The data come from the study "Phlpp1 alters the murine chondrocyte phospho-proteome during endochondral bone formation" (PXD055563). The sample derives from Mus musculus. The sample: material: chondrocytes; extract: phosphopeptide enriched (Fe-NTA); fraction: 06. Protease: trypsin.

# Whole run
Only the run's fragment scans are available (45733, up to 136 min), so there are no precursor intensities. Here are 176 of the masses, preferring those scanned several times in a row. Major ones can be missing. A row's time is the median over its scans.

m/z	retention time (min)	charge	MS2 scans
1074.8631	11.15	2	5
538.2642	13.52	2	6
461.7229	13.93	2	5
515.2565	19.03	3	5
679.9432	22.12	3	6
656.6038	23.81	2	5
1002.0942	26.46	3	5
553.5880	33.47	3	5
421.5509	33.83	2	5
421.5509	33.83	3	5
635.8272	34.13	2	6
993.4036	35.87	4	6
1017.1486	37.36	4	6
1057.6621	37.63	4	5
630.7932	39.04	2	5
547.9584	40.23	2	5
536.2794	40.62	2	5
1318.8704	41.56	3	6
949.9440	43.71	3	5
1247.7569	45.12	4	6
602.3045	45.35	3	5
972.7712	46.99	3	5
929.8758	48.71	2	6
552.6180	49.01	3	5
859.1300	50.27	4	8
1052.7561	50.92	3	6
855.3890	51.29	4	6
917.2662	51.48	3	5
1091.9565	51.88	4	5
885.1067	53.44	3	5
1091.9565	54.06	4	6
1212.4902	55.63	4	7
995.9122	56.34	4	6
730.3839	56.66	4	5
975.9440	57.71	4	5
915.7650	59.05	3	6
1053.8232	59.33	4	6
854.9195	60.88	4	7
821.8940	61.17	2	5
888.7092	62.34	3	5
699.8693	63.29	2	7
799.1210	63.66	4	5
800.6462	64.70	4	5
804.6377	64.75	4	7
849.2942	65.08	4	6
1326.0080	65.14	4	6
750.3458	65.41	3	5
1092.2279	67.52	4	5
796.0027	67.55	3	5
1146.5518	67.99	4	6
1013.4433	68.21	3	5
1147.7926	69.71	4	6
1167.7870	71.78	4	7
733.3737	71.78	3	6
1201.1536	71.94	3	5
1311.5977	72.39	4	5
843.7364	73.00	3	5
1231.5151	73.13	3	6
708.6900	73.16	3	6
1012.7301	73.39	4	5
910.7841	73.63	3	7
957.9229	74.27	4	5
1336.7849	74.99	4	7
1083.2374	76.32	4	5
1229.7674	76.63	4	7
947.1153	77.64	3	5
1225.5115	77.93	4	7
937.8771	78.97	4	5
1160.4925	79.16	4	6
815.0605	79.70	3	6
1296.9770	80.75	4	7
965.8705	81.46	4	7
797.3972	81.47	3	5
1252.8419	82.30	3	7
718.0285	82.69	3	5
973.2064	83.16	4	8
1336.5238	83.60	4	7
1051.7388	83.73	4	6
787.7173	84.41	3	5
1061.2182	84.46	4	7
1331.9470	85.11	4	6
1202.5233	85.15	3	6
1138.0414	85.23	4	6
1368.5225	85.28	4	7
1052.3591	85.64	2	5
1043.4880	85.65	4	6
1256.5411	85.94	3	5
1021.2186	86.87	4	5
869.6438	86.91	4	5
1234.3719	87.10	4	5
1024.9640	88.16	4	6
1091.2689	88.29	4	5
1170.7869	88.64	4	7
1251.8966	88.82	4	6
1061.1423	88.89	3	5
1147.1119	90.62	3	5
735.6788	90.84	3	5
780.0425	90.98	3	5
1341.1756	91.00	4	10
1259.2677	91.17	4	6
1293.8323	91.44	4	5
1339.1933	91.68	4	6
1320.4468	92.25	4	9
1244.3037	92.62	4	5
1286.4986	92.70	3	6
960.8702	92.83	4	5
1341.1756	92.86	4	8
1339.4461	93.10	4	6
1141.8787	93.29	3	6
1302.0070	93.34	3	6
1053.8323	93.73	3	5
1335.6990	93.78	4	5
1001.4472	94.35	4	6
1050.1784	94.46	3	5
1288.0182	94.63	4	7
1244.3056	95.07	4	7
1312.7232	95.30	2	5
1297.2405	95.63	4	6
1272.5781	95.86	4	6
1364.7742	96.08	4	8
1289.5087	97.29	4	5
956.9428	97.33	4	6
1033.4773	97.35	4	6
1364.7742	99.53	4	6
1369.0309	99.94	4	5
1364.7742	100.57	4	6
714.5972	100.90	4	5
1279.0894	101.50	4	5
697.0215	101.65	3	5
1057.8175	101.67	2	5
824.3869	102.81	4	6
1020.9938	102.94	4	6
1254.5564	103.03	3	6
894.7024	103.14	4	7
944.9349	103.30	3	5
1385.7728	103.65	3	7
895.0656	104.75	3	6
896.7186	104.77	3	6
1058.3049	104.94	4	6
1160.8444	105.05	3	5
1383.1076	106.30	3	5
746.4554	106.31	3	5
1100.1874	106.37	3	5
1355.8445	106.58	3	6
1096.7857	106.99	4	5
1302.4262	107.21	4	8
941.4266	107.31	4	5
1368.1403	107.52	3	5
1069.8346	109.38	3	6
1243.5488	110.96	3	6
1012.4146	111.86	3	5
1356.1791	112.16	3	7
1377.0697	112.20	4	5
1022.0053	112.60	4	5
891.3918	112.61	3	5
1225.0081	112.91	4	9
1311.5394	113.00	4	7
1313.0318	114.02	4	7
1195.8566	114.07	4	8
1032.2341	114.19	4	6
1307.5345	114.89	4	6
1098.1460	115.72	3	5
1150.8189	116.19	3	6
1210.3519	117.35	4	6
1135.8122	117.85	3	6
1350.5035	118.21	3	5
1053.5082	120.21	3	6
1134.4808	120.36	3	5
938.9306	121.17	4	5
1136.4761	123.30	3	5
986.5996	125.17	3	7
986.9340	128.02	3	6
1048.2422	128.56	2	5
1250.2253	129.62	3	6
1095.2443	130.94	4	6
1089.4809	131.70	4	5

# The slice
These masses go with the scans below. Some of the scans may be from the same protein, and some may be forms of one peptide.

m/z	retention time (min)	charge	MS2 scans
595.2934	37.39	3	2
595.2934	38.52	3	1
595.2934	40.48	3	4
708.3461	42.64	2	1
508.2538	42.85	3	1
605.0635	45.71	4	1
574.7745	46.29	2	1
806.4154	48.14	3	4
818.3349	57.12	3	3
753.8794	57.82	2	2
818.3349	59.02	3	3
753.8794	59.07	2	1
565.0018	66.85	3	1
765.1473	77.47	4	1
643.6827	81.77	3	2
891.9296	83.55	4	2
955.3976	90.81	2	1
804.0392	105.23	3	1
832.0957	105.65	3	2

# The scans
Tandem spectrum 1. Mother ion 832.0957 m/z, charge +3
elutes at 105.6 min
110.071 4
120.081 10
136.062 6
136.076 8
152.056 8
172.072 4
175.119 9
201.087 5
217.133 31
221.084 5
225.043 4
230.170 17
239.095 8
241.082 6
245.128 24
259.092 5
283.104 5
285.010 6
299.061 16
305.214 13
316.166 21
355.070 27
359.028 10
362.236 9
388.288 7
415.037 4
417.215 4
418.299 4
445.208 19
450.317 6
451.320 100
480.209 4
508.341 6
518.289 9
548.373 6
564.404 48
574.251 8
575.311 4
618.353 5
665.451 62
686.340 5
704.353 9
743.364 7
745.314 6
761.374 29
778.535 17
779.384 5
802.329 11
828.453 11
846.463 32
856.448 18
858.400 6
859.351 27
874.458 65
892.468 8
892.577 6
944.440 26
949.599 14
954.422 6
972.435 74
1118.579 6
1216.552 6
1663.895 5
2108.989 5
Matched peaks: 451.320 -> y1+ | 564.404 -> y2+ | 665.451 -> y3+ | 778.535 -> y4+ | 892.577 -> y5+ | 949.599 -> y6+ | 362.236 -> b1+ | 802.329 -> b5+ | 859.351 -> b6+ | 972.435 -> b7+ | 1216.552 -> b9+ | 518.289 -> b3-H3PO4+ | 575.311 -> b4-H3PO4+ | 704.353 -> b5-H3PO4+ | 761.374 -> b6-H3PO4+ | 874.458 -> b7-H3PO4+ | 954.422 -> b7-H2O+ | 1118.579 -> b9-H3PO4+ | 944.440 -> a7+ | 172.072 -> internal GN | 201.087 -> internal AE | 217.133 -> internal PF-CO | 241.082 -> internal EE-H2O | 245.128 -> internal PF | 259.092 -> internal EE | 316.166 -> internal PFA | 445.208 -> internal PFAE | 574.251 -> internal PFAEE | 120.081 -> immonium F | 305.214 -> cleaved tag
Candidate sequences:
* (tmtpro)-GSS(ph)GEGLPFAEEGNLTIK(tmtpro) 0.60
* (tmtpro)-GS(ph)SGEGLPFAEEGNLTIK(tmtpro) 0.40
Source protein: Caskin-2 (Caskin2, Q8VHK1)

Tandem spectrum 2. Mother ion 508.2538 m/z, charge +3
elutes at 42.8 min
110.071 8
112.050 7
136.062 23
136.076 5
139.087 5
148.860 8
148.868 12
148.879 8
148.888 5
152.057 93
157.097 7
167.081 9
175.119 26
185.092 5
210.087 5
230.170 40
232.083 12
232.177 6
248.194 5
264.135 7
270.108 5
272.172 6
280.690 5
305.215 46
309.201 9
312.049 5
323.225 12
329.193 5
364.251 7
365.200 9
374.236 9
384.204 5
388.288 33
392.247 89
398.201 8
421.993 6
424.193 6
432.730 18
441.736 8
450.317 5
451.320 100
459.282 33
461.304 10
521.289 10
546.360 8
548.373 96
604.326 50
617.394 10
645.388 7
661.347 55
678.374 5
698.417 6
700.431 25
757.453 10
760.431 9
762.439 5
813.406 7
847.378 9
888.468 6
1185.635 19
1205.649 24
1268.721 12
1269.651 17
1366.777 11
Matched peaks: 451.320 -> y1+ | 548.373 -> y2+ | 392.247 -> b1+ | 604.326 -> b3+ | 661.347 -> b4+ | 617.394 -> y3-H3PO4+ | 309.201 -> y3-H3PO4++ | 364.251 -> a1+ | 461.304 -> a2+ | 270.108 -> internal PDG | 305.215 -> cleaved tag
Candidate sequences:
* (tmtpro)-SPDGM(ox)S(ph)PK(tmtpro) 0.99
Source protein: Unconventional myosin-IXb (Myo9b, Q9QY06)

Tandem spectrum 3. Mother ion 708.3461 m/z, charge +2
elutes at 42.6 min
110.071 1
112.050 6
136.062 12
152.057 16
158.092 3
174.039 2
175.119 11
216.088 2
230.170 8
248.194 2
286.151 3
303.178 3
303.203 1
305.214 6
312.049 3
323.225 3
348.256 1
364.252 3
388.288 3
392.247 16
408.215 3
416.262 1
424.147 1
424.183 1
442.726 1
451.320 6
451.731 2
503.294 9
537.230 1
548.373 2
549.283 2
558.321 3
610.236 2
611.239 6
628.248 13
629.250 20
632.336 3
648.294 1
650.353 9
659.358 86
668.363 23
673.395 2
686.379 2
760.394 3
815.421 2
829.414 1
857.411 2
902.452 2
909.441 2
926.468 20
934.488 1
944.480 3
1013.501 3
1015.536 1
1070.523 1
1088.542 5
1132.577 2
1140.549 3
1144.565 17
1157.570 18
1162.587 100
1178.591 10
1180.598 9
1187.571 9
Matched peaks: 175.119 -> y1+ | 303.178 -> y3+ | 416.262 -> y4+ | 503.294 -> y5+ | 632.336 -> y6+ | 760.394 -> y7+ | 392.247 -> b1+ | 158.092 -> y1-NH3+ | 286.151 -> y3-NH3+ | 829.414 -> y8-H3PO4+ | 926.468 -> y9-H3PO4+ | 558.321 -> b3-H3PO4+ | 686.379 -> b4-H3PO4+ | 815.421 -> b5-H3PO4+ | 902.452 -> b6-H3PO4+ | 1015.536 -> b7-H3PO4+ | 364.252 -> a1+ | 659.358 -> p-H3PO4++ | 305.214 -> cleaved tag
Candidate sequences:
* (tmtpro)-SPS(ph)QESIGAR 0.95
* (tmtpro)-S(ph)PSQESIGAR 0.05
Source protein: Caskin-2 (Caskin2, Q8VHK1)

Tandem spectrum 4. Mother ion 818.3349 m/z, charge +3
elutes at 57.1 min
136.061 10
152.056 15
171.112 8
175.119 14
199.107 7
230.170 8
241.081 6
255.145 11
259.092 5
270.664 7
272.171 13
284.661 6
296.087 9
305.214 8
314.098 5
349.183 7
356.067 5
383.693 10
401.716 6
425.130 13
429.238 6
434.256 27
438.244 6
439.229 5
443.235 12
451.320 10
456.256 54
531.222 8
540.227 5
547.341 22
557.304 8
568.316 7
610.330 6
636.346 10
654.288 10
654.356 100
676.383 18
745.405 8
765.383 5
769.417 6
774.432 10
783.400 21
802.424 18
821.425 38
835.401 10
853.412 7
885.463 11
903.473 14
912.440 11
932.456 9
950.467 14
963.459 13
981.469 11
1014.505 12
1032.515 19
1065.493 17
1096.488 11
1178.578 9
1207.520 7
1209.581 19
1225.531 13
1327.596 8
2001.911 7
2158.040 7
Matched peaks: 175.119 -> y1+ | 272.171 -> y2+ | 456.256 -> y4+ | 557.304 -> y5+ | 654.356 -> y6+ | 783.400 -> y7+ | 912.440 -> y8+ | 434.256 -> b1+ | 547.341 -> b2+ | 676.383 -> b3+ | 255.145 -> y2-NH3+ | 438.244 -> y4-H2O+ | 439.229 -> y4-NH3+ | 636.346 -> y6-H2O+ | 765.383 -> y7-H2O+ | 383.693 -> y7-NH3++ | 1096.488 -> y10-H3PO4+ | 1225.531 -> y11-H3PO4+ | 745.405 -> b4-H3PO4+ | 802.424 -> b5-H3PO4+ | 903.473 -> b6-H3PO4+ | 1032.515 -> b7-H3PO4+ | 171.112 -> internal PT-CO | 199.107 -> internal PT | 241.081 -> internal EE-H2O | 259.092 -> internal EE | 305.214 -> cleaved tag
Candidate sequences:
* (tmtpro)-ELES(ph)GTEES(ph)DEEPTPSPR 0.95
Source protein: Mitogen-activated protein kinase kinase kinase 4 (Map3k4, O08648)

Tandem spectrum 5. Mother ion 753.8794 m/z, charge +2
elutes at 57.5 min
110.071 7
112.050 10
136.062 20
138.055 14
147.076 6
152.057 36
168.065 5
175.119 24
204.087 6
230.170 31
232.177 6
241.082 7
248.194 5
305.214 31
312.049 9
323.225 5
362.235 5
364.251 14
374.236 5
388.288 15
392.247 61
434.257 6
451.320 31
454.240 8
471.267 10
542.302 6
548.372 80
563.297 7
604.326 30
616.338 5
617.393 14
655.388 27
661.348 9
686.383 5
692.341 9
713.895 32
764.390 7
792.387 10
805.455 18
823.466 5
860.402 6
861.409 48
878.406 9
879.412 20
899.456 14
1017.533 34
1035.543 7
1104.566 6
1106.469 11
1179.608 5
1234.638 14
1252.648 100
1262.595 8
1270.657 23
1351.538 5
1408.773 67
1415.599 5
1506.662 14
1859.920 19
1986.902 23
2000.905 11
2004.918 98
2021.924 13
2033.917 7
Relative to scan 2, the neutral mass is about 16.00 Da lighter. The peaks in common include that scan's b1+, b3+, b4+, y1+ and y2+.
Matched peaks: 451.320 -> y1+ | 548.372 -> y2+ | 392.247 -> b1+ | 604.326 -> b3+ | 661.348 -> b4+ | 792.387 -> b5+ | 617.393 -> y3-H3PO4+ | 805.455 -> y5-H3PO4+ | 1017.533 -> y7-H3PO4+ | 861.409 -> b6-H3PO4+ | 364.251 -> a1+ | 764.390 -> a5+ | 305.214 -> cleaved tag
Candidate sequences:
* (tmtpro)-SPDGMS(ph)PK(tmtpro) 0.99
Source protein: Unconventional myosin-IXb (Myo9b, Q9QY06)

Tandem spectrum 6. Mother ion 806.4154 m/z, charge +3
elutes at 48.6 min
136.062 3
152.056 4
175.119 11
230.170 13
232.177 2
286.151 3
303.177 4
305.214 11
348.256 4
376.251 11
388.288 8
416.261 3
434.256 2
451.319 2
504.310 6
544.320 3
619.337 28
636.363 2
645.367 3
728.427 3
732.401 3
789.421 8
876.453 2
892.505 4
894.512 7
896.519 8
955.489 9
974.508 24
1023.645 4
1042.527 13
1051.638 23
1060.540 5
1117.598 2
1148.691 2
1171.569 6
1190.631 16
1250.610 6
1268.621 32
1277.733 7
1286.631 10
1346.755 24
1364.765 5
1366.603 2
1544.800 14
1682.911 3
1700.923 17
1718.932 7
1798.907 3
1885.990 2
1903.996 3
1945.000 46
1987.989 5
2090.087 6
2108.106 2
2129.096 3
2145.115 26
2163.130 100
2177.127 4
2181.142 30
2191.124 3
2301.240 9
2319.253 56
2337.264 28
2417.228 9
Matched peaks: 175.119 -> y1+ | 303.177 -> y2+ | 416.261 -> y3+ | 544.320 -> y4+ | 645.367 -> y5+ | 732.401 -> y6+ | 789.421 -> y7+ | 1366.603 -> y12+ | 1798.907 -> y13+ | 376.251 -> b1+ | 504.310 -> b2+ | 619.337 -> b3+ | 1051.638 -> b4+ | 1148.691 -> b5+ | 1277.733 -> b6+ | 1364.765 -> b7+ | 286.151 -> y2-NH3+ | 955.489 -> y9-H3PO4+ | 1042.527 -> y10-H3PO4+ | 1171.569 -> y11-H3PO4+ | 1268.621 -> y12-H3PO4+ | 1700.923 -> y13-H3PO4+ | 1346.755 -> b7-H2O+ | 1903.996 -> b13-H3PO4+ | 348.256 -> a1+ | 1023.645 -> a4+ | 2417.228 -> p+ | 305.214 -> cleaved tag
Candidate sequences:
* (tmtpro)-AQDK(tmtpro)PESPS(ph)GSTQIQR 0.55
* (tmtpro)-AQDK(tmtpro)PES(ph)PSGSTQIQR 0.40
Source protein: Unconventional myosin-IXb (Myo9b, Q9QY06)

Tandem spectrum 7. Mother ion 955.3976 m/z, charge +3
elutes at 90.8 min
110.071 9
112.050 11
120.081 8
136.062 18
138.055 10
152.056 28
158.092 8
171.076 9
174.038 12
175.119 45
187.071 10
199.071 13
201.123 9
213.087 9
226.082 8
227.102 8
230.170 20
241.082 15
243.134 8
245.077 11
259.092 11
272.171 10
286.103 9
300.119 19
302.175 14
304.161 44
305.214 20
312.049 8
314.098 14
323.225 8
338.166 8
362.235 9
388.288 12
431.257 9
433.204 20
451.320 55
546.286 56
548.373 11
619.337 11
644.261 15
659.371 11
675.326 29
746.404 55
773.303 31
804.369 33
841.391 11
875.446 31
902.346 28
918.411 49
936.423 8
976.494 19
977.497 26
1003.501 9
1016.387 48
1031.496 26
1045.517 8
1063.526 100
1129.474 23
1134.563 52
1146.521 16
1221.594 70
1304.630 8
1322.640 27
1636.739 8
Matched peaks: 175.119 -> y1+ | 304.161 -> y2+ | 433.204 -> y3+ | 546.286 -> y4+ | 659.371 -> y5+ | 746.404 -> y6+ | 875.446 -> y7+ | 976.494 -> y8+ | 1063.526 -> y9+ | 1134.563 -> y10+ | 1221.594 -> y11+ | 1322.640 -> y12+ | 362.235 -> b1+ | 644.261 -> b3+ | 773.303 -> b4+ | 902.346 -> b5+ | 1016.387 -> b6+ | 1129.474 -> b7+ | 158.092 -> y1-NH3+ | 1045.517 -> y9-H2O+ | 1304.630 -> y12-H2O+ | 431.257 -> b2-H3PO4+ | 675.326 -> b4-H3PO4+ | 804.369 -> b5-H3PO4+ | 918.411 -> b6-H3PO4+ | 1031.496 -> b7-H3PO4+ | 1146.521 -> b8-H3PO4+ | 201.123 -> internal SL | 241.082 -> internal EE-H2O | 243.134 -> internal LE | 245.077 -> internal DE | 259.092 -> internal EE | 305.214 -> cleaved tag | 977.497 -> y8+ isotope
Candidate sequences:
* (tmtpro)-GS(ph)DEENLDS(ph)ETSASTESLLEER via the M+2 peak 0.95
Source protein: Unconventional myosin-IXb (Myo9b, Q9QY06)

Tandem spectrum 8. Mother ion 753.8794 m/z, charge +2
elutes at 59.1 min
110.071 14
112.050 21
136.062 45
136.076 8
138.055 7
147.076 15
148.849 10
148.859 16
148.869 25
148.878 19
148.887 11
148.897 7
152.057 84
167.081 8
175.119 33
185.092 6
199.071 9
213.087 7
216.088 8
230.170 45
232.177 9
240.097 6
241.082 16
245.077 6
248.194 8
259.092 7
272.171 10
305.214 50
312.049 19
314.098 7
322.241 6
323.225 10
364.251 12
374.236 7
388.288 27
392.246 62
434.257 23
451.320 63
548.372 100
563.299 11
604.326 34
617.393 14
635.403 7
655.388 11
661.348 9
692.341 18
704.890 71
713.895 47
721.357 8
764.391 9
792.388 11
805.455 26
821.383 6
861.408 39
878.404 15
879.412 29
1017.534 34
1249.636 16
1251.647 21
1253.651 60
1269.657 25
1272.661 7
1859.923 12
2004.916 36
The same precursor as scan 5, but 2 min later. Recurring here: scan 5's b1+, b3+, b4+, b5+, y1+ and y2+.
Matched peaks: 451.320 -> y1+ | 548.372 -> y2+ | 392.246 -> b1+ | 604.326 -> b3+ | 661.348 -> b4+ | 792.388 -> b5+ | 617.393 -> y3-H3PO4+ | 805.455 -> y5-H3PO4+ | 1017.534 -> y7-H3PO4+ | 861.408 -> b6-H3PO4+ | 364.251 -> a1+ | 764.391 -> a5+ | 704.890 -> p-H3PO4++ | 305.214 -> cleaved tag
Candidate sequences:
* (tmtpro)-SPDGMS(ph)PK(tmtpro) 0.99
Source protein: Unconventional myosin-IXb (Myo9b, Q9QY06)

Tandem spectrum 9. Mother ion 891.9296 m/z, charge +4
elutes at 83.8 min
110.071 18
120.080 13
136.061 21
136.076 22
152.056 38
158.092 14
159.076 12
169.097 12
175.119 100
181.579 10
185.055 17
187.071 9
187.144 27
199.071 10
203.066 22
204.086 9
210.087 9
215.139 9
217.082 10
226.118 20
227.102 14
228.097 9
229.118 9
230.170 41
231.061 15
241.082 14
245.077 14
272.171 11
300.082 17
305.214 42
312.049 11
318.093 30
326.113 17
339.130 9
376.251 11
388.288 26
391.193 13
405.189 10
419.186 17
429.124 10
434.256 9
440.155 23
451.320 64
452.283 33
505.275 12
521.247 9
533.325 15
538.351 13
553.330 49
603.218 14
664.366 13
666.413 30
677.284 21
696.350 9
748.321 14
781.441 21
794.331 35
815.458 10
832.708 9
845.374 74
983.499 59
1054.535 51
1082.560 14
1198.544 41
Matched peaks: 175.119 -> y1+ | 391.193 -> y3+ | 677.284 -> y7+ | 748.321 -> y8+ | 845.374 -> y9+ | 1198.544 -> y12+ | 452.283 -> b1+ | 553.330 -> b2+ | 666.413 -> b3+ | 781.441 -> b4+ | 983.499 -> b6+ | 1054.535 -> b7+ | 158.092 -> y1-NH3+ | 226.118 -> internal PAG | 300.082 -> internal DSD-H2O | 318.093 -> internal DSD | 120.080 -> immonium F | 305.214 -> cleaved tag
Candidate sequences:
* (tmtpro)-FTIDSDAISASS(ph)PEK(tmtpro)EPQQPAGGGDTDR 0.50
* (tmtpro)-FTIDSDAIS(ph)ASSPEK(tmtpro)EPQQPAGGGDTDR 0.20
* (tmtpro)-FTIDSDAISAS(ph)SPEK(tmtpro)EPQQPAGGGDTDR 0.15
Source protein: Rho guanine nucleotide exchange factor TIAM1 (Tiam1, Q60610)

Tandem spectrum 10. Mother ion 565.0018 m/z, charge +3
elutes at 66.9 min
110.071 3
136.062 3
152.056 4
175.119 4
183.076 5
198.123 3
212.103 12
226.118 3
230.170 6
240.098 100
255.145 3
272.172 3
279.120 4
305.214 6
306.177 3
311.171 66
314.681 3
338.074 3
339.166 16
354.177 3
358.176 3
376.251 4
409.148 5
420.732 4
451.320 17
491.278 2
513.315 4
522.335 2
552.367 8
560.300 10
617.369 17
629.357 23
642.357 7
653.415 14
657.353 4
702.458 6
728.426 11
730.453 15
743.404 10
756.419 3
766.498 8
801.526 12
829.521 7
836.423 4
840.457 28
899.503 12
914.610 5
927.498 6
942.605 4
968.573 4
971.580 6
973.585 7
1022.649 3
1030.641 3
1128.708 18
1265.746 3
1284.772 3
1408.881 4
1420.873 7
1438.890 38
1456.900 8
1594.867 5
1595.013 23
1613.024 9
Matched peaks: 451.320 -> y1+ | 552.367 -> y2+ | 653.415 -> y3+ | 766.498 -> y4+ | 358.176 -> b3++ | 927.498 -> b5+ | 617.369 -> b3-H3PO4+ | 730.453 -> b4-H3PO4+ | 829.521 -> b5-H3PO4+ | 942.605 -> b6-H3PO4+ | 522.335 -> b7-H3PO4++ | 899.503 -> a5+ | 305.214 -> cleaved tag
Candidate sequences:
* (tmtpro)-RSS(ph)LVITTK(tmtpro) 0.60
* (tmtpro)-RS(ph)SLVITTK(tmtpro) 0.40
Source protein: Voltage-gated potassium channel subunit beta-2 (Kcnab2, P62482) (or a close relative)

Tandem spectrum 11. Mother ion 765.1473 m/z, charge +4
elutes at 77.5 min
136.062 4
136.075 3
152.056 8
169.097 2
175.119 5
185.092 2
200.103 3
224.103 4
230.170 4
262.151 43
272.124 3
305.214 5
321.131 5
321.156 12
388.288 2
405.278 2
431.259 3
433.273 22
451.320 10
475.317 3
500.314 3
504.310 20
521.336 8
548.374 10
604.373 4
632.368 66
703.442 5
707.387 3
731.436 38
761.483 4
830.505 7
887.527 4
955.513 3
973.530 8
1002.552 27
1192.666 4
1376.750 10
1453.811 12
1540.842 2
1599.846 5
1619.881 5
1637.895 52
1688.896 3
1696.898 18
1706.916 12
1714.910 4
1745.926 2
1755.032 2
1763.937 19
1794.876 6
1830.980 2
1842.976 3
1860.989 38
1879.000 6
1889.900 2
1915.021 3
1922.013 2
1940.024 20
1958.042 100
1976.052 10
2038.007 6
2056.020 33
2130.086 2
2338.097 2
Matched peaks: 175.119 -> y1+ | 262.151 -> y2+ | 973.530 -> y9+ | 1453.811 -> y13+ | 1540.842 -> y14+ | 1637.895 -> y15+ | 2056.020 -> y19+ | 433.273 -> b1+ | 504.310 -> b2+ | 632.368 -> b3+ | 731.436 -> b4+ | 830.505 -> b5+ | 887.527 -> b6+ | 1002.552 -> b7+ | 955.513 -> y9-H2O+ | 1619.881 -> y15-H2O+ | 1706.916 -> y16-H3PO4+ | 1763.937 -> y17-H3PO4+ | 1860.989 -> y18-H3PO4+ | 1958.042 -> y19-H3PO4+ | 2038.007 -> y19-H2O+ | 2130.086 -> y21-H3PO4+ | 1830.980 -> b16-H3PO4+ | 405.278 -> a1+ | 604.373 -> a3+ | 703.442 -> a4+ | 185.092 -> internal PS | 200.103 -> internal AQ | 272.124 -> internal VGD | 305.214 -> cleaved tag
Candidate sequences:
* (tmtpro)-QAQVVGDPPGS(ph)PSPVQRPTTLALDSR 0.98
Source protein: Unconventional myosin-IXb (Myo9b, Q9QY06)

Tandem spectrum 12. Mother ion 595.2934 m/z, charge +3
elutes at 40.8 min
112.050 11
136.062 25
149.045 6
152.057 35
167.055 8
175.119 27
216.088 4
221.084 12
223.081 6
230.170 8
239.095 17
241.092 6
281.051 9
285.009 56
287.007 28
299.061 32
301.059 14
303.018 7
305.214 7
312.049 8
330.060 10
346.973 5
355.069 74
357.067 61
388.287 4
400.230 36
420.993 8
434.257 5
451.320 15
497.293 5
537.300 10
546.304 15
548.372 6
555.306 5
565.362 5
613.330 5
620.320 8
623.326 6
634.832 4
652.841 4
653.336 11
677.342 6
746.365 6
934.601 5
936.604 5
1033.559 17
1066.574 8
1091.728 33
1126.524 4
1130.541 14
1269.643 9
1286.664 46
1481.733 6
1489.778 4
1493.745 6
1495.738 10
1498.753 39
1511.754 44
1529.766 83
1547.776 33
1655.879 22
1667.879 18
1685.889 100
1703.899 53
Matched peaks: 175.119 -> y1+ | 400.230 -> y3+ | 434.257 -> b1+ | 620.320 -> b3+ | 677.342 -> b4+ | 1033.559 -> b7+ | 653.336 -> y6-H3PO4+ | 1066.574 -> y10-H3PO4+ | 746.365 -> b5-H2O+ | 1286.664 -> b10-H3PO4+ | 305.214 -> cleaved tag
Candidate sequences:
* (tmtpro)-EGEGSLRPSS(ph)PQR 0.85
* (tmtpro)-EGEGSLRPS(ph)SPQR 0.10
Source protein: Probable ATP-dependent RNA helicase DDX59 (Ddx59, Q9DBN9)

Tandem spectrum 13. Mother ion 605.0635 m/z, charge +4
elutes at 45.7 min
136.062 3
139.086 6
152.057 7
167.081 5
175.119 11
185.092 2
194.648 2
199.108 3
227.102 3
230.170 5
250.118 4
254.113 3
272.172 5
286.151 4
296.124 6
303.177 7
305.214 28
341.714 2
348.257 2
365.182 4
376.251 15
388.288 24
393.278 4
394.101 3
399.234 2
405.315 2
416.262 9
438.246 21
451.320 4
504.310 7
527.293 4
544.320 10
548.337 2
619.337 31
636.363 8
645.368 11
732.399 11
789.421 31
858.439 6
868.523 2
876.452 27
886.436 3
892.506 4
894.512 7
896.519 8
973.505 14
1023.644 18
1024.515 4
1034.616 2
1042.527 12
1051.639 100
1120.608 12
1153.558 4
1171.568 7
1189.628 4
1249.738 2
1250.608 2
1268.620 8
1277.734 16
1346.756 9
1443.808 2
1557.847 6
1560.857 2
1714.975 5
Matched peaks: 175.119 -> y1+ | 303.177 -> y2+ | 416.262 -> y3+ | 544.320 -> y4+ | 645.368 -> y5+ | 732.399 -> y6+ | 789.421 -> y7+ | 876.452 -> y8+ | 973.505 -> y9+ | 376.251 -> b1+ | 504.310 -> b2+ | 619.337 -> b3+ | 1051.639 -> b4+ | 1277.734 -> b6+ | 286.151 -> y2-NH3+ | 399.234 -> y3-NH3+ | 527.293 -> y4-NH3+ | 858.439 -> y8-H2O+ | 1042.527 -> y10-H3PO4+ | 1171.568 -> y11-H3PO4+ | 1268.620 -> y12-H3PO4+ | 1034.616 -> b4-NH3+ | 1346.756 -> b7-H3PO4+ | 1443.808 -> b8-H3PO4+ | 348.257 -> a1+ | 1023.644 -> a4+ | 1249.738 -> a6+ | 167.081 -> internal PS-H2O | 185.092 -> internal PS | 199.108 -> internal PE-CO | 227.102 -> internal PE | 394.101 -> internal PES(ph) | 548.337 -> internal DK(tmtpro) | 305.214 -> cleaved tag
Candidate sequences:
* (tmtpro)-AQDK(tmtpro)PES(ph)PSGSTQIQR 0.99
Source protein: Unconventional myosin-IXb (Myo9b, Q9QY06)

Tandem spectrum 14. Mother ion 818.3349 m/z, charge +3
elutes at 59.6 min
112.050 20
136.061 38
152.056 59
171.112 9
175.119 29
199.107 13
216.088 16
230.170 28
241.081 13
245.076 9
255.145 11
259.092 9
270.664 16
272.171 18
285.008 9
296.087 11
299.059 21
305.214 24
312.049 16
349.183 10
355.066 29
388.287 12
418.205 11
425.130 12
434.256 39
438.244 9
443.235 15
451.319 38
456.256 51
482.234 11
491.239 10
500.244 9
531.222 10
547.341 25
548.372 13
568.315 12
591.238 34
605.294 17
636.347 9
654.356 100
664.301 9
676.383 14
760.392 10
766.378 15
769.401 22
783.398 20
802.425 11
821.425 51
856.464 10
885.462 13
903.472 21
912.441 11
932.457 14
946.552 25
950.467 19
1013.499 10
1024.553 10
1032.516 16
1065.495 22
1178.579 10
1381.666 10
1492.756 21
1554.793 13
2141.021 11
Same precursor as scan 4, but 2 min later. Shared peaks include scan 4's b2+, b3+, y1+, y2+, y4+, y6+, y7+ and y8+.
Matched peaks: 175.119 -> y1+ | 272.171 -> y2+ | 456.256 -> y4+ | 654.356 -> y6+ | 783.398 -> y7+ | 912.441 -> y8+ | 434.256 -> b1+ | 547.341 -> b2+ | 676.383 -> b3+ | 255.145 -> y2-NH3+ | 438.244 -> y4-H2O+ | 636.347 -> y6-H2O+ | 766.378 -> y7-NH3+ | 802.425 -> b5-H3PO4+ | 903.472 -> b6-H3PO4+ | 1032.516 -> b7-H3PO4+ | 305.214 -> cleaved tag
Candidate sequences:
* (tmtpro)-ELES(ph)GTEES(ph)DEEPTPSPR 0.75
* (tmtpro)-ELESGT(ph)EES(ph)DEEPTPSPR 0.25
Source protein: Mitogen-activated protein kinase kinase kinase 4 (Map3k4, O08648)

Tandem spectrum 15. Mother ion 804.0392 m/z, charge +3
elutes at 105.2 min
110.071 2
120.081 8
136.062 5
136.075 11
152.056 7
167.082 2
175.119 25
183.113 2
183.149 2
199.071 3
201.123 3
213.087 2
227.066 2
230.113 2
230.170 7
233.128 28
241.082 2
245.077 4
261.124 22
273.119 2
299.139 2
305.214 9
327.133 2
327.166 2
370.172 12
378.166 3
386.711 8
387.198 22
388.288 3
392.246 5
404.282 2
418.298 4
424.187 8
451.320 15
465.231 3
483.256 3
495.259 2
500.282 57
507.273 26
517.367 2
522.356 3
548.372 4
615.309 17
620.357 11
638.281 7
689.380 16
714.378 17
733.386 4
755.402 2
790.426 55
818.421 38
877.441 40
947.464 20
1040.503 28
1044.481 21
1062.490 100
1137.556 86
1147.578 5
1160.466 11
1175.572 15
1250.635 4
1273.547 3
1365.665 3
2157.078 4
Matched peaks: 175.119 -> y1+ | 387.198 -> y3+ | 500.282 -> y4+ | 615.309 -> y5+ | 714.378 -> y6+ | 877.441 -> y7+ | 1040.503 -> y8+ | 1137.556 -> y9+ | 1250.635 -> y10+ | 1365.665 -> y11+ | 392.246 -> b1+ | 507.273 -> b2+ | 620.357 -> b3+ | 1160.466 -> b7+ | 1273.547 -> b8+ | 273.119 -> y2-NH3+ | 370.172 -> y3-NH3+ | 483.256 -> y4-NH3+ | 689.380 -> b4-H3PO4+ | 818.421 -> b5-H3PO4+ | 947.464 -> b6-H3PO4+ | 1062.490 -> b7-H3PO4+ | 1175.572 -> b8-H3PO4+ | 213.087 -> internal PD | 227.066 -> internal ED-H2O | 233.128 -> internal PY-CO | 245.077 -> internal ED | 261.124 -> internal PY | 299.139 -> internal YY-CO | 327.133 -> internal YY | 378.166 -> internal YVD | 424.187 -> internal PYY | 638.281 -> internal PYYVD | 136.075 -> immonium Y | 305.214 -> cleaved tag
Candidate sequences:
* (tmtpro)-SDLS(ph)EEDLPYYVDLPDR 0.99
Source protein: Protein DOP1B (Dop1b, Q3UHQ6)

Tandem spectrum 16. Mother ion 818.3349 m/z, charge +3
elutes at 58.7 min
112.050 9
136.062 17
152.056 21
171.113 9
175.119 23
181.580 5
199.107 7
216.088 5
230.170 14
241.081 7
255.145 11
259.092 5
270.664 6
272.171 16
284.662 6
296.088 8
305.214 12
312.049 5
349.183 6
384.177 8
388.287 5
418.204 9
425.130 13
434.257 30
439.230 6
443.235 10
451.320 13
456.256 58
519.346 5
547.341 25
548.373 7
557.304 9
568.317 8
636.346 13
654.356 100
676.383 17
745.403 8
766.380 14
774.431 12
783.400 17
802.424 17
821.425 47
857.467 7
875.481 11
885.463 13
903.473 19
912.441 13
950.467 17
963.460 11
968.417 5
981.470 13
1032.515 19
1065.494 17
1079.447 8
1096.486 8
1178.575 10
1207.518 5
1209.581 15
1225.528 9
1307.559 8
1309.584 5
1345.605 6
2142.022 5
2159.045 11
The same precursor as scan 4, but 2 min later. Shared peaks include scan 4's b3+, y1+, y2+, y4+, y5+, y6+, y7+ and y8+.
Matched peaks: 175.119 -> y1+ | 272.171 -> y2+ | 456.256 -> y4+ | 557.304 -> y5+ | 654.356 -> y6+ | 783.400 -> y7+ | 912.441 -> y8+ | 434.257 -> b1+ | 547.341 -> b2+ | 676.383 -> b3+ | 255.145 -> y2-NH3+ | 439.230 -> y4-NH3+ | 636.346 -> y6-H2O+ | 1096.486 -> y10-H3PO4+ | 1225.528 -> y11-H3PO4+ | 745.403 -> b4-H3PO4+ | 802.424 -> b5-H3PO4+ | 903.473 -> b6-H3PO4+ | 1032.515 -> b7-H3PO4+ | 519.346 -> a2+ | 171.113 -> internal PT-CO | 199.107 -> internal PT | 241.081 -> internal EE-H2O | 259.092 -> internal EE | 305.214 -> cleaved tag
Candidate sequences:
* (tmtpro)-ELES(ph)GTEES(ph)DEEPTPSPR 0.70
* (tmtpro)-ELESGT(ph)EES(ph)DEEPTPSPR 0.30
Source protein: Mitogen-activated protein kinase kinase kinase 4 (Map3k4, O08648)

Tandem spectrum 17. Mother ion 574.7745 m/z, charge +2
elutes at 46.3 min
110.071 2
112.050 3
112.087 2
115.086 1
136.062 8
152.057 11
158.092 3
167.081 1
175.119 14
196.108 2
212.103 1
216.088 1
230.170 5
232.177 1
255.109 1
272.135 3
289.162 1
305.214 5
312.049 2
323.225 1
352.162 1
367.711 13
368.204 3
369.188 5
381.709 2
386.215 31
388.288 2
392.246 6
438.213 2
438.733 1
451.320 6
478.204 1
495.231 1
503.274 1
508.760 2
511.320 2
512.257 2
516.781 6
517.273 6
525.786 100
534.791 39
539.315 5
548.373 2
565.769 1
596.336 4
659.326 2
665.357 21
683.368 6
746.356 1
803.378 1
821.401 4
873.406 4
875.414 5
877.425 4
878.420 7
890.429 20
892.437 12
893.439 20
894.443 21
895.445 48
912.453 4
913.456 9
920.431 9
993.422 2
Matched peaks: 175.119 -> y1+ | 289.162 -> y2+ | 386.215 -> y3+ | 392.246 -> b1+ | 539.315 -> b2+ | 596.336 -> b3+ | 158.092 -> y1-NH3+ | 272.135 -> y2-NH3+ | 368.204 -> y3-H2O+ | 369.188 -> y3-NH3+ | 512.257 -> y5-H3PO4+ | 659.326 -> y6-H3PO4+ | 665.357 -> b4-H3PO4+ | 511.320 -> a2+ | 525.786 -> p-H3PO4++ | 565.769 -> p-H2O++ | 112.087 -> immonium R-NH3 | 305.214 -> cleaved tag
Candidate sequences:
* (tmtpro)-SFGS(ph)PNR 0.99
Source protein: Cyclin-dependent kinase 7 (Cdk7, Q03147)

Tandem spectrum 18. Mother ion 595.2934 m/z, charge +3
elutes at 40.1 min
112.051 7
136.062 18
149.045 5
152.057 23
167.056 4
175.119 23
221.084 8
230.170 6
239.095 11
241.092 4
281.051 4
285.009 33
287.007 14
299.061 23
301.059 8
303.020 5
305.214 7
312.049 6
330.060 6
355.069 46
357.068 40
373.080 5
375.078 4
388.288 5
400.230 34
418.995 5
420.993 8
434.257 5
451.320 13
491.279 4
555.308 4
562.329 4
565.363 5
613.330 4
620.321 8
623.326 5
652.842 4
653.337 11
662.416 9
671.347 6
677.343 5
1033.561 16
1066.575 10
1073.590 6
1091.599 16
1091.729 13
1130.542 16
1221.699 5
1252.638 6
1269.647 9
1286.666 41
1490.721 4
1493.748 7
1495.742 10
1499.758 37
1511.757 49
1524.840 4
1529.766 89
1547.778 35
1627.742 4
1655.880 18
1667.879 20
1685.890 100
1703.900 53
The same precursor as scan 12. Shared peaks include scan 12's b1+, b3+, b4+, b7+, y1+ and y3+.
Matched peaks: 175.119 -> y1+ | 400.230 -> y3+ | 434.257 -> b1+ | 491.279 -> b2+ | 620.321 -> b3+ | 677.343 -> b4+ | 1033.561 -> b7+ | 653.337 -> y6-H3PO4+ | 1066.575 -> y10-H3PO4+ | 1252.638 -> y12-H3PO4+ | 1286.666 -> b10-H3PO4+ | 305.214 -> cleaved tag
Candidate sequences:
* (tmtpro)-EGEGSLRPSS(ph)PQR 0.55
* (tmtpro)-EGEGS(ph)LRPSSPQR 0.25
* (tmtpro)-EGEGSLRPS(ph)SPQR 0.15
Source protein: Probable ATP-dependent RNA helicase DDX59 (Ddx59, Q9DBN9)

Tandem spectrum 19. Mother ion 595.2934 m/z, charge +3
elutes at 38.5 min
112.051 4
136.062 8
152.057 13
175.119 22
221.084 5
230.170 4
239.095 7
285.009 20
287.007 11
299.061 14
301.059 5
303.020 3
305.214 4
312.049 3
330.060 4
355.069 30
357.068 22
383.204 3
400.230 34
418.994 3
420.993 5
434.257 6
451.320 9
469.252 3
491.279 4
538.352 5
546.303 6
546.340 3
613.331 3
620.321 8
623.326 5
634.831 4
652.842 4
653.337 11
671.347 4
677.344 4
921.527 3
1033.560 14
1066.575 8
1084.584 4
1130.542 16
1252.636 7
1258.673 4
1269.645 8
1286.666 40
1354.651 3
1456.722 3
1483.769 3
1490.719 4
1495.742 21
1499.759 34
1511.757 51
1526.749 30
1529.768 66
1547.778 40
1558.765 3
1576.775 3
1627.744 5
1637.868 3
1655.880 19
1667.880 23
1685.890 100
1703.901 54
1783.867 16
The same precursor as scan 12, but 2 min earlier. Recurring here: that scan's b1+, b3+, b4+, b7+, y1+ and y3+.
Matched peaks: 175.119 -> y1+ | 400.230 -> y3+ | 434.257 -> b1+ | 491.279 -> b2+ | 620.321 -> b3+ | 677.344 -> b4+ | 1033.560 -> b7+ | 383.204 -> y3-NH3+ | 469.252 -> y4-H3PO4+ | 653.337 -> y6-H3PO4+ | 1066.575 -> y10-H3PO4+ | 1252.636 -> y12-H3PO4+ | 1286.666 -> b10-H3PO4+ | 1783.867 -> p+ | 305.214 -> cleaved tag
Candidate sequences:
* (tmtpro)-EGEGSLRPSS(ph)PQR 0.80
* (tmtpro)-EGEGS(ph)LRPSSPQR 0.10
* (tmtpro)-EGEGSLRPS(ph)SPQR 0.05
Source protein: Probable ATP-dependent RNA helicase DDX59 (Ddx59, Q9DBN9)

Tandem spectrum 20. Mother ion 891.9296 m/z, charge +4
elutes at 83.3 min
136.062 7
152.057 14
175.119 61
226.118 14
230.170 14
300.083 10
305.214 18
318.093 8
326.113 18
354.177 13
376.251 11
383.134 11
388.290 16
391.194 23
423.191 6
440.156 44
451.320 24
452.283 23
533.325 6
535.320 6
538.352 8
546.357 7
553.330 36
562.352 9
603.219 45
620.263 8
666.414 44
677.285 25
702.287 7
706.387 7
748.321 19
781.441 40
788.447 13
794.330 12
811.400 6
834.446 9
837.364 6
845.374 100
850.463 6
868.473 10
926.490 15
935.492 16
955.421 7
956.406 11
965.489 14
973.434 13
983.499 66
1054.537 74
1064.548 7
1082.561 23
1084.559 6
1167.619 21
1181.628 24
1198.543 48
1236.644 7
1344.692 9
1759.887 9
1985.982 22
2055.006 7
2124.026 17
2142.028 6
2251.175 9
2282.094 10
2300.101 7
Matched peaks: 175.119 -> y1+ | 391.194 -> y3+ | 620.263 -> y6+ | 677.285 -> y7+ | 748.321 -> y8+ | 845.374 -> y9+ | 423.191 -> y9++ | 973.434 -> y10+ | 1198.543 -> y12+ | 1759.887 -> y14+ | 1985.982 -> y16+ | 452.283 -> b1+ | 553.330 -> b2+ | 666.414 -> b3+ | 781.441 -> b4+ | 868.473 -> b5+ | 983.499 -> b6+ | 1054.537 -> b7+ | 1167.619 -> b8+ | 955.421 -> y10-H2O+ | 956.406 -> y10-NH3+ | 2055.006 -> y17-H3PO4+ | 2142.028 -> y18-H3PO4+ | 2300.101 -> y20-H3PO4+ | 535.320 -> b2-H2O+ | 850.463 -> b5-H2O+ | 965.489 -> b6-H2O+ | 1236.644 -> b9-H2O+ | 226.118 -> internal PQ | 300.083 -> internal DSD-H2O | 318.093 -> internal DSD | 354.177 -> internal PQQ | 562.352 -> internal EK(tmtpro) | 788.447 -> internal PEK(tmtpro)E | 305.214 -> cleaved tag
Candidate sequences:
* (tmtpro)-FTIDSDAISASS(ph)PEK(tmtpro)EPQQPAGGGDTDR 0.85
* (tmtpro)-FTIDSDAISAS(ph)SPEK(tmtpro)EPQQPAGGGDTDR 0.10
* (tmtpro)-FTIDSDAIS(ph)ASSPEK(tmtpro)EPQQPAGGGDTDR 0.05
Source protein: Rho guanine nucleotide exchange factor TIAM1 (Tiam1, Q60610)

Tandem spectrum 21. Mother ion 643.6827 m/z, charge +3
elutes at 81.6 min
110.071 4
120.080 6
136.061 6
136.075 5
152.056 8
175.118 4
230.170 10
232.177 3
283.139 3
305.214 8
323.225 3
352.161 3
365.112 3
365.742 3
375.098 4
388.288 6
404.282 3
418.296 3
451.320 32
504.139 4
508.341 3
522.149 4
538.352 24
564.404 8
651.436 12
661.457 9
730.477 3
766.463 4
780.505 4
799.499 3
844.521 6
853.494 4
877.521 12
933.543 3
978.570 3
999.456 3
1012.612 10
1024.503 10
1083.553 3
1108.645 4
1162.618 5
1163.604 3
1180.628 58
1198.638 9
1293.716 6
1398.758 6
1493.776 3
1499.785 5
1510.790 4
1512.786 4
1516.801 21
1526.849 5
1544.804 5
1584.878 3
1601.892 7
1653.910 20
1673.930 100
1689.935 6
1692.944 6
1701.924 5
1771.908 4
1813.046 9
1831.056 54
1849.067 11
Matched peaks: 451.320 -> y1+ | 538.352 -> y2+ | 651.436 -> y3+ | 766.463 -> y4+ | 853.494 -> y5+ | 877.521 -> b5-H3PO4+ | 978.570 -> b6-H3PO4+ | 1180.628 -> b8-H3PO4+ | 1293.716 -> b9-H3PO4+ | 120.080 -> immonium F | 305.214 -> cleaved tag
Candidate sequences:
* (tmtpro)-RISFS(ph)TSDISK(tmtpro) 0.55
* (tmtpro)-RIS(ph)FSTSDISK(tmtpro) 0.20
* (tmtpro)-RISFST(ph)SDISK(tmtpro) 0.15
Source protein: Unconventional myosin-IXb (Myo9b, Q9QY06)

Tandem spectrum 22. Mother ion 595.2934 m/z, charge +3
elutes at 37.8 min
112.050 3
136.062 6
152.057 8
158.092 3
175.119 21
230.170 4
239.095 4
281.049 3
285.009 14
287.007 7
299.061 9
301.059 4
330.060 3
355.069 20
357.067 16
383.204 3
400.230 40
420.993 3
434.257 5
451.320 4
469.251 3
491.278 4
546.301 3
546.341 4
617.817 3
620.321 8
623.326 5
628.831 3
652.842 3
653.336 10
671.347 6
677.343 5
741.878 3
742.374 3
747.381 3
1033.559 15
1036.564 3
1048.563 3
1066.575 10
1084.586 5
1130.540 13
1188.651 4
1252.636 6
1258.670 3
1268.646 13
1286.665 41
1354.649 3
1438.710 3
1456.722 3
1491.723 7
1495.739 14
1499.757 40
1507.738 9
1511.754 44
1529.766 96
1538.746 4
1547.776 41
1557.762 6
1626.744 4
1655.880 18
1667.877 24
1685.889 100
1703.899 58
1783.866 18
The same precursor as scan 12, but 3 min earlier. The peaks in common include scan 12's b1+, b3+, b4+, b7+, y1+ and y3+.
Matched peaks: 175.119 -> y1+ | 400.230 -> y3+ | 434.257 -> b1+ | 491.278 -> b2+ | 620.321 -> b3+ | 677.343 -> b4+ | 1033.559 -> b7+ | 158.092 -> y1-NH3+ | 383.204 -> y3-NH3+ | 469.251 -> y4-H3PO4+ | 653.336 -> y6-H3PO4+ | 1066.575 -> y10-H3PO4+ | 1252.636 -> y12-H3PO4+ | 1286.665 -> b10-H3PO4+ | 1783.866 -> p+
Candidate sequences:
* (tmtpro)-EGEGSLRPSS(ph)PQR 0.90
* (tmtpro)-EGEGS(ph)LRPSSPQR 0.05
Source protein: Probable ATP-dependent RNA helicase DDX59 (Ddx59, Q9DBN9)

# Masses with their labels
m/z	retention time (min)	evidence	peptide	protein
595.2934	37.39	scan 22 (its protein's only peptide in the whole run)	(tmtpro)-EGEGSLRPSS(ph)PQR (site uncertain)	Ddx59 (rests on one peptide)
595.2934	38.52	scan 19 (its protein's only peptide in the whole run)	(tmtpro)-EGEGSLRPSS(ph)PQR (site uncertain)	Ddx59 (rests on one peptide)
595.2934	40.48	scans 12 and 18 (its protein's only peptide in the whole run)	(tmtpro)-EGEGSLRPSS(ph)PQR (site uncertain)	Ddx59 (rests on one peptide)
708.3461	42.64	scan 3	(tmtpro)-SPS(ph)QESIGAR (site uncertain)	Caskin2
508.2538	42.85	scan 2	(tmtpro)-SPDGM(ox)S(ph)PK(tmtpro)	Myo9b
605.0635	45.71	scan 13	(tmtpro)-AQDK(tmtpro)PES(ph)PSGSTQIQR	Myo9b
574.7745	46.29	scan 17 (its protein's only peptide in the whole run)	(tmtpro)-SFGS(ph)PNR	Cdk7 (rests on one peptide)
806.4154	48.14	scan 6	(tmtpro)-AQDK(tmtpro)PESPS(ph)GSTQIQR (site uncertain)	Myo9b
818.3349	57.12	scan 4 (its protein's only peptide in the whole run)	(tmtpro)-ELES(ph)GTEES(ph)DEEPTPSPR	Map3k4 (rests on one peptide)
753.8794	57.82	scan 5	(tmtpro)-SPDGMS(ph)PK(tmtpro)	Myo9b
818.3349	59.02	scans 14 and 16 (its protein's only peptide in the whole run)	(tmtpro)-ELES(ph)GTEES(ph)DEEPTPSPR (site uncertain)	Map3k4 (rests on one peptide)
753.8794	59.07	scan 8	(tmtpro)-SPDGMS(ph)PK(tmtpro)	Myo9b
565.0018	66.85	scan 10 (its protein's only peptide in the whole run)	(tmtpro)-RSS(ph)LVITTK(tmtpro) (site uncertain)	Kcnab2 (or a close relative) (rests on one peptide)
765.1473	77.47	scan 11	(tmtpro)-QAQVVGDPPGS(ph)PSPVQRPTTLALDSR	Myo9b
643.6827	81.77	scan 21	(tmtpro)-RISFS(ph)TSDISK(tmtpro) (site uncertain)	Myo9b
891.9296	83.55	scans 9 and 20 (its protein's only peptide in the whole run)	(tmtpro)-FTIDSDAISASS(ph)PEK(tmtpro)EPQQPAGGGDTDR (site uncertain)	Tiam1 (rests on one peptide)
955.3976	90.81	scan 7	(tmtpro)-GS(ph)DEENLDS(ph)ETSASTESLLEER via the M+2 peak	Myo9b
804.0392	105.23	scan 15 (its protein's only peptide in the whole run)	(tmtpro)-SDLS(ph)EEDLPYYVDLPDR	Dop1b (rests on one peptide)
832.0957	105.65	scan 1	(tmtpro)-GSS(ph)GEGLPFAEEGNLTIK(tmtpro) (site uncertain)	Caskin2

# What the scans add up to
- Scans 1 and 3: 2 peptides of Caskin-2 (Caskin2, Q8VHK1). These scans cover residues 694-703 and 939-956 of its 1201 residues.
- Scans 2, 5, 6, 7, 8, 11, 13 and 21: 5 peptides of Unconventional myosin-IXb (Myo9b, Q9QY06). These scans cover residues 1101-1108, 1208-1233, 1258-1273, 1323-1333 and 1948-1969 of its 2114 residues.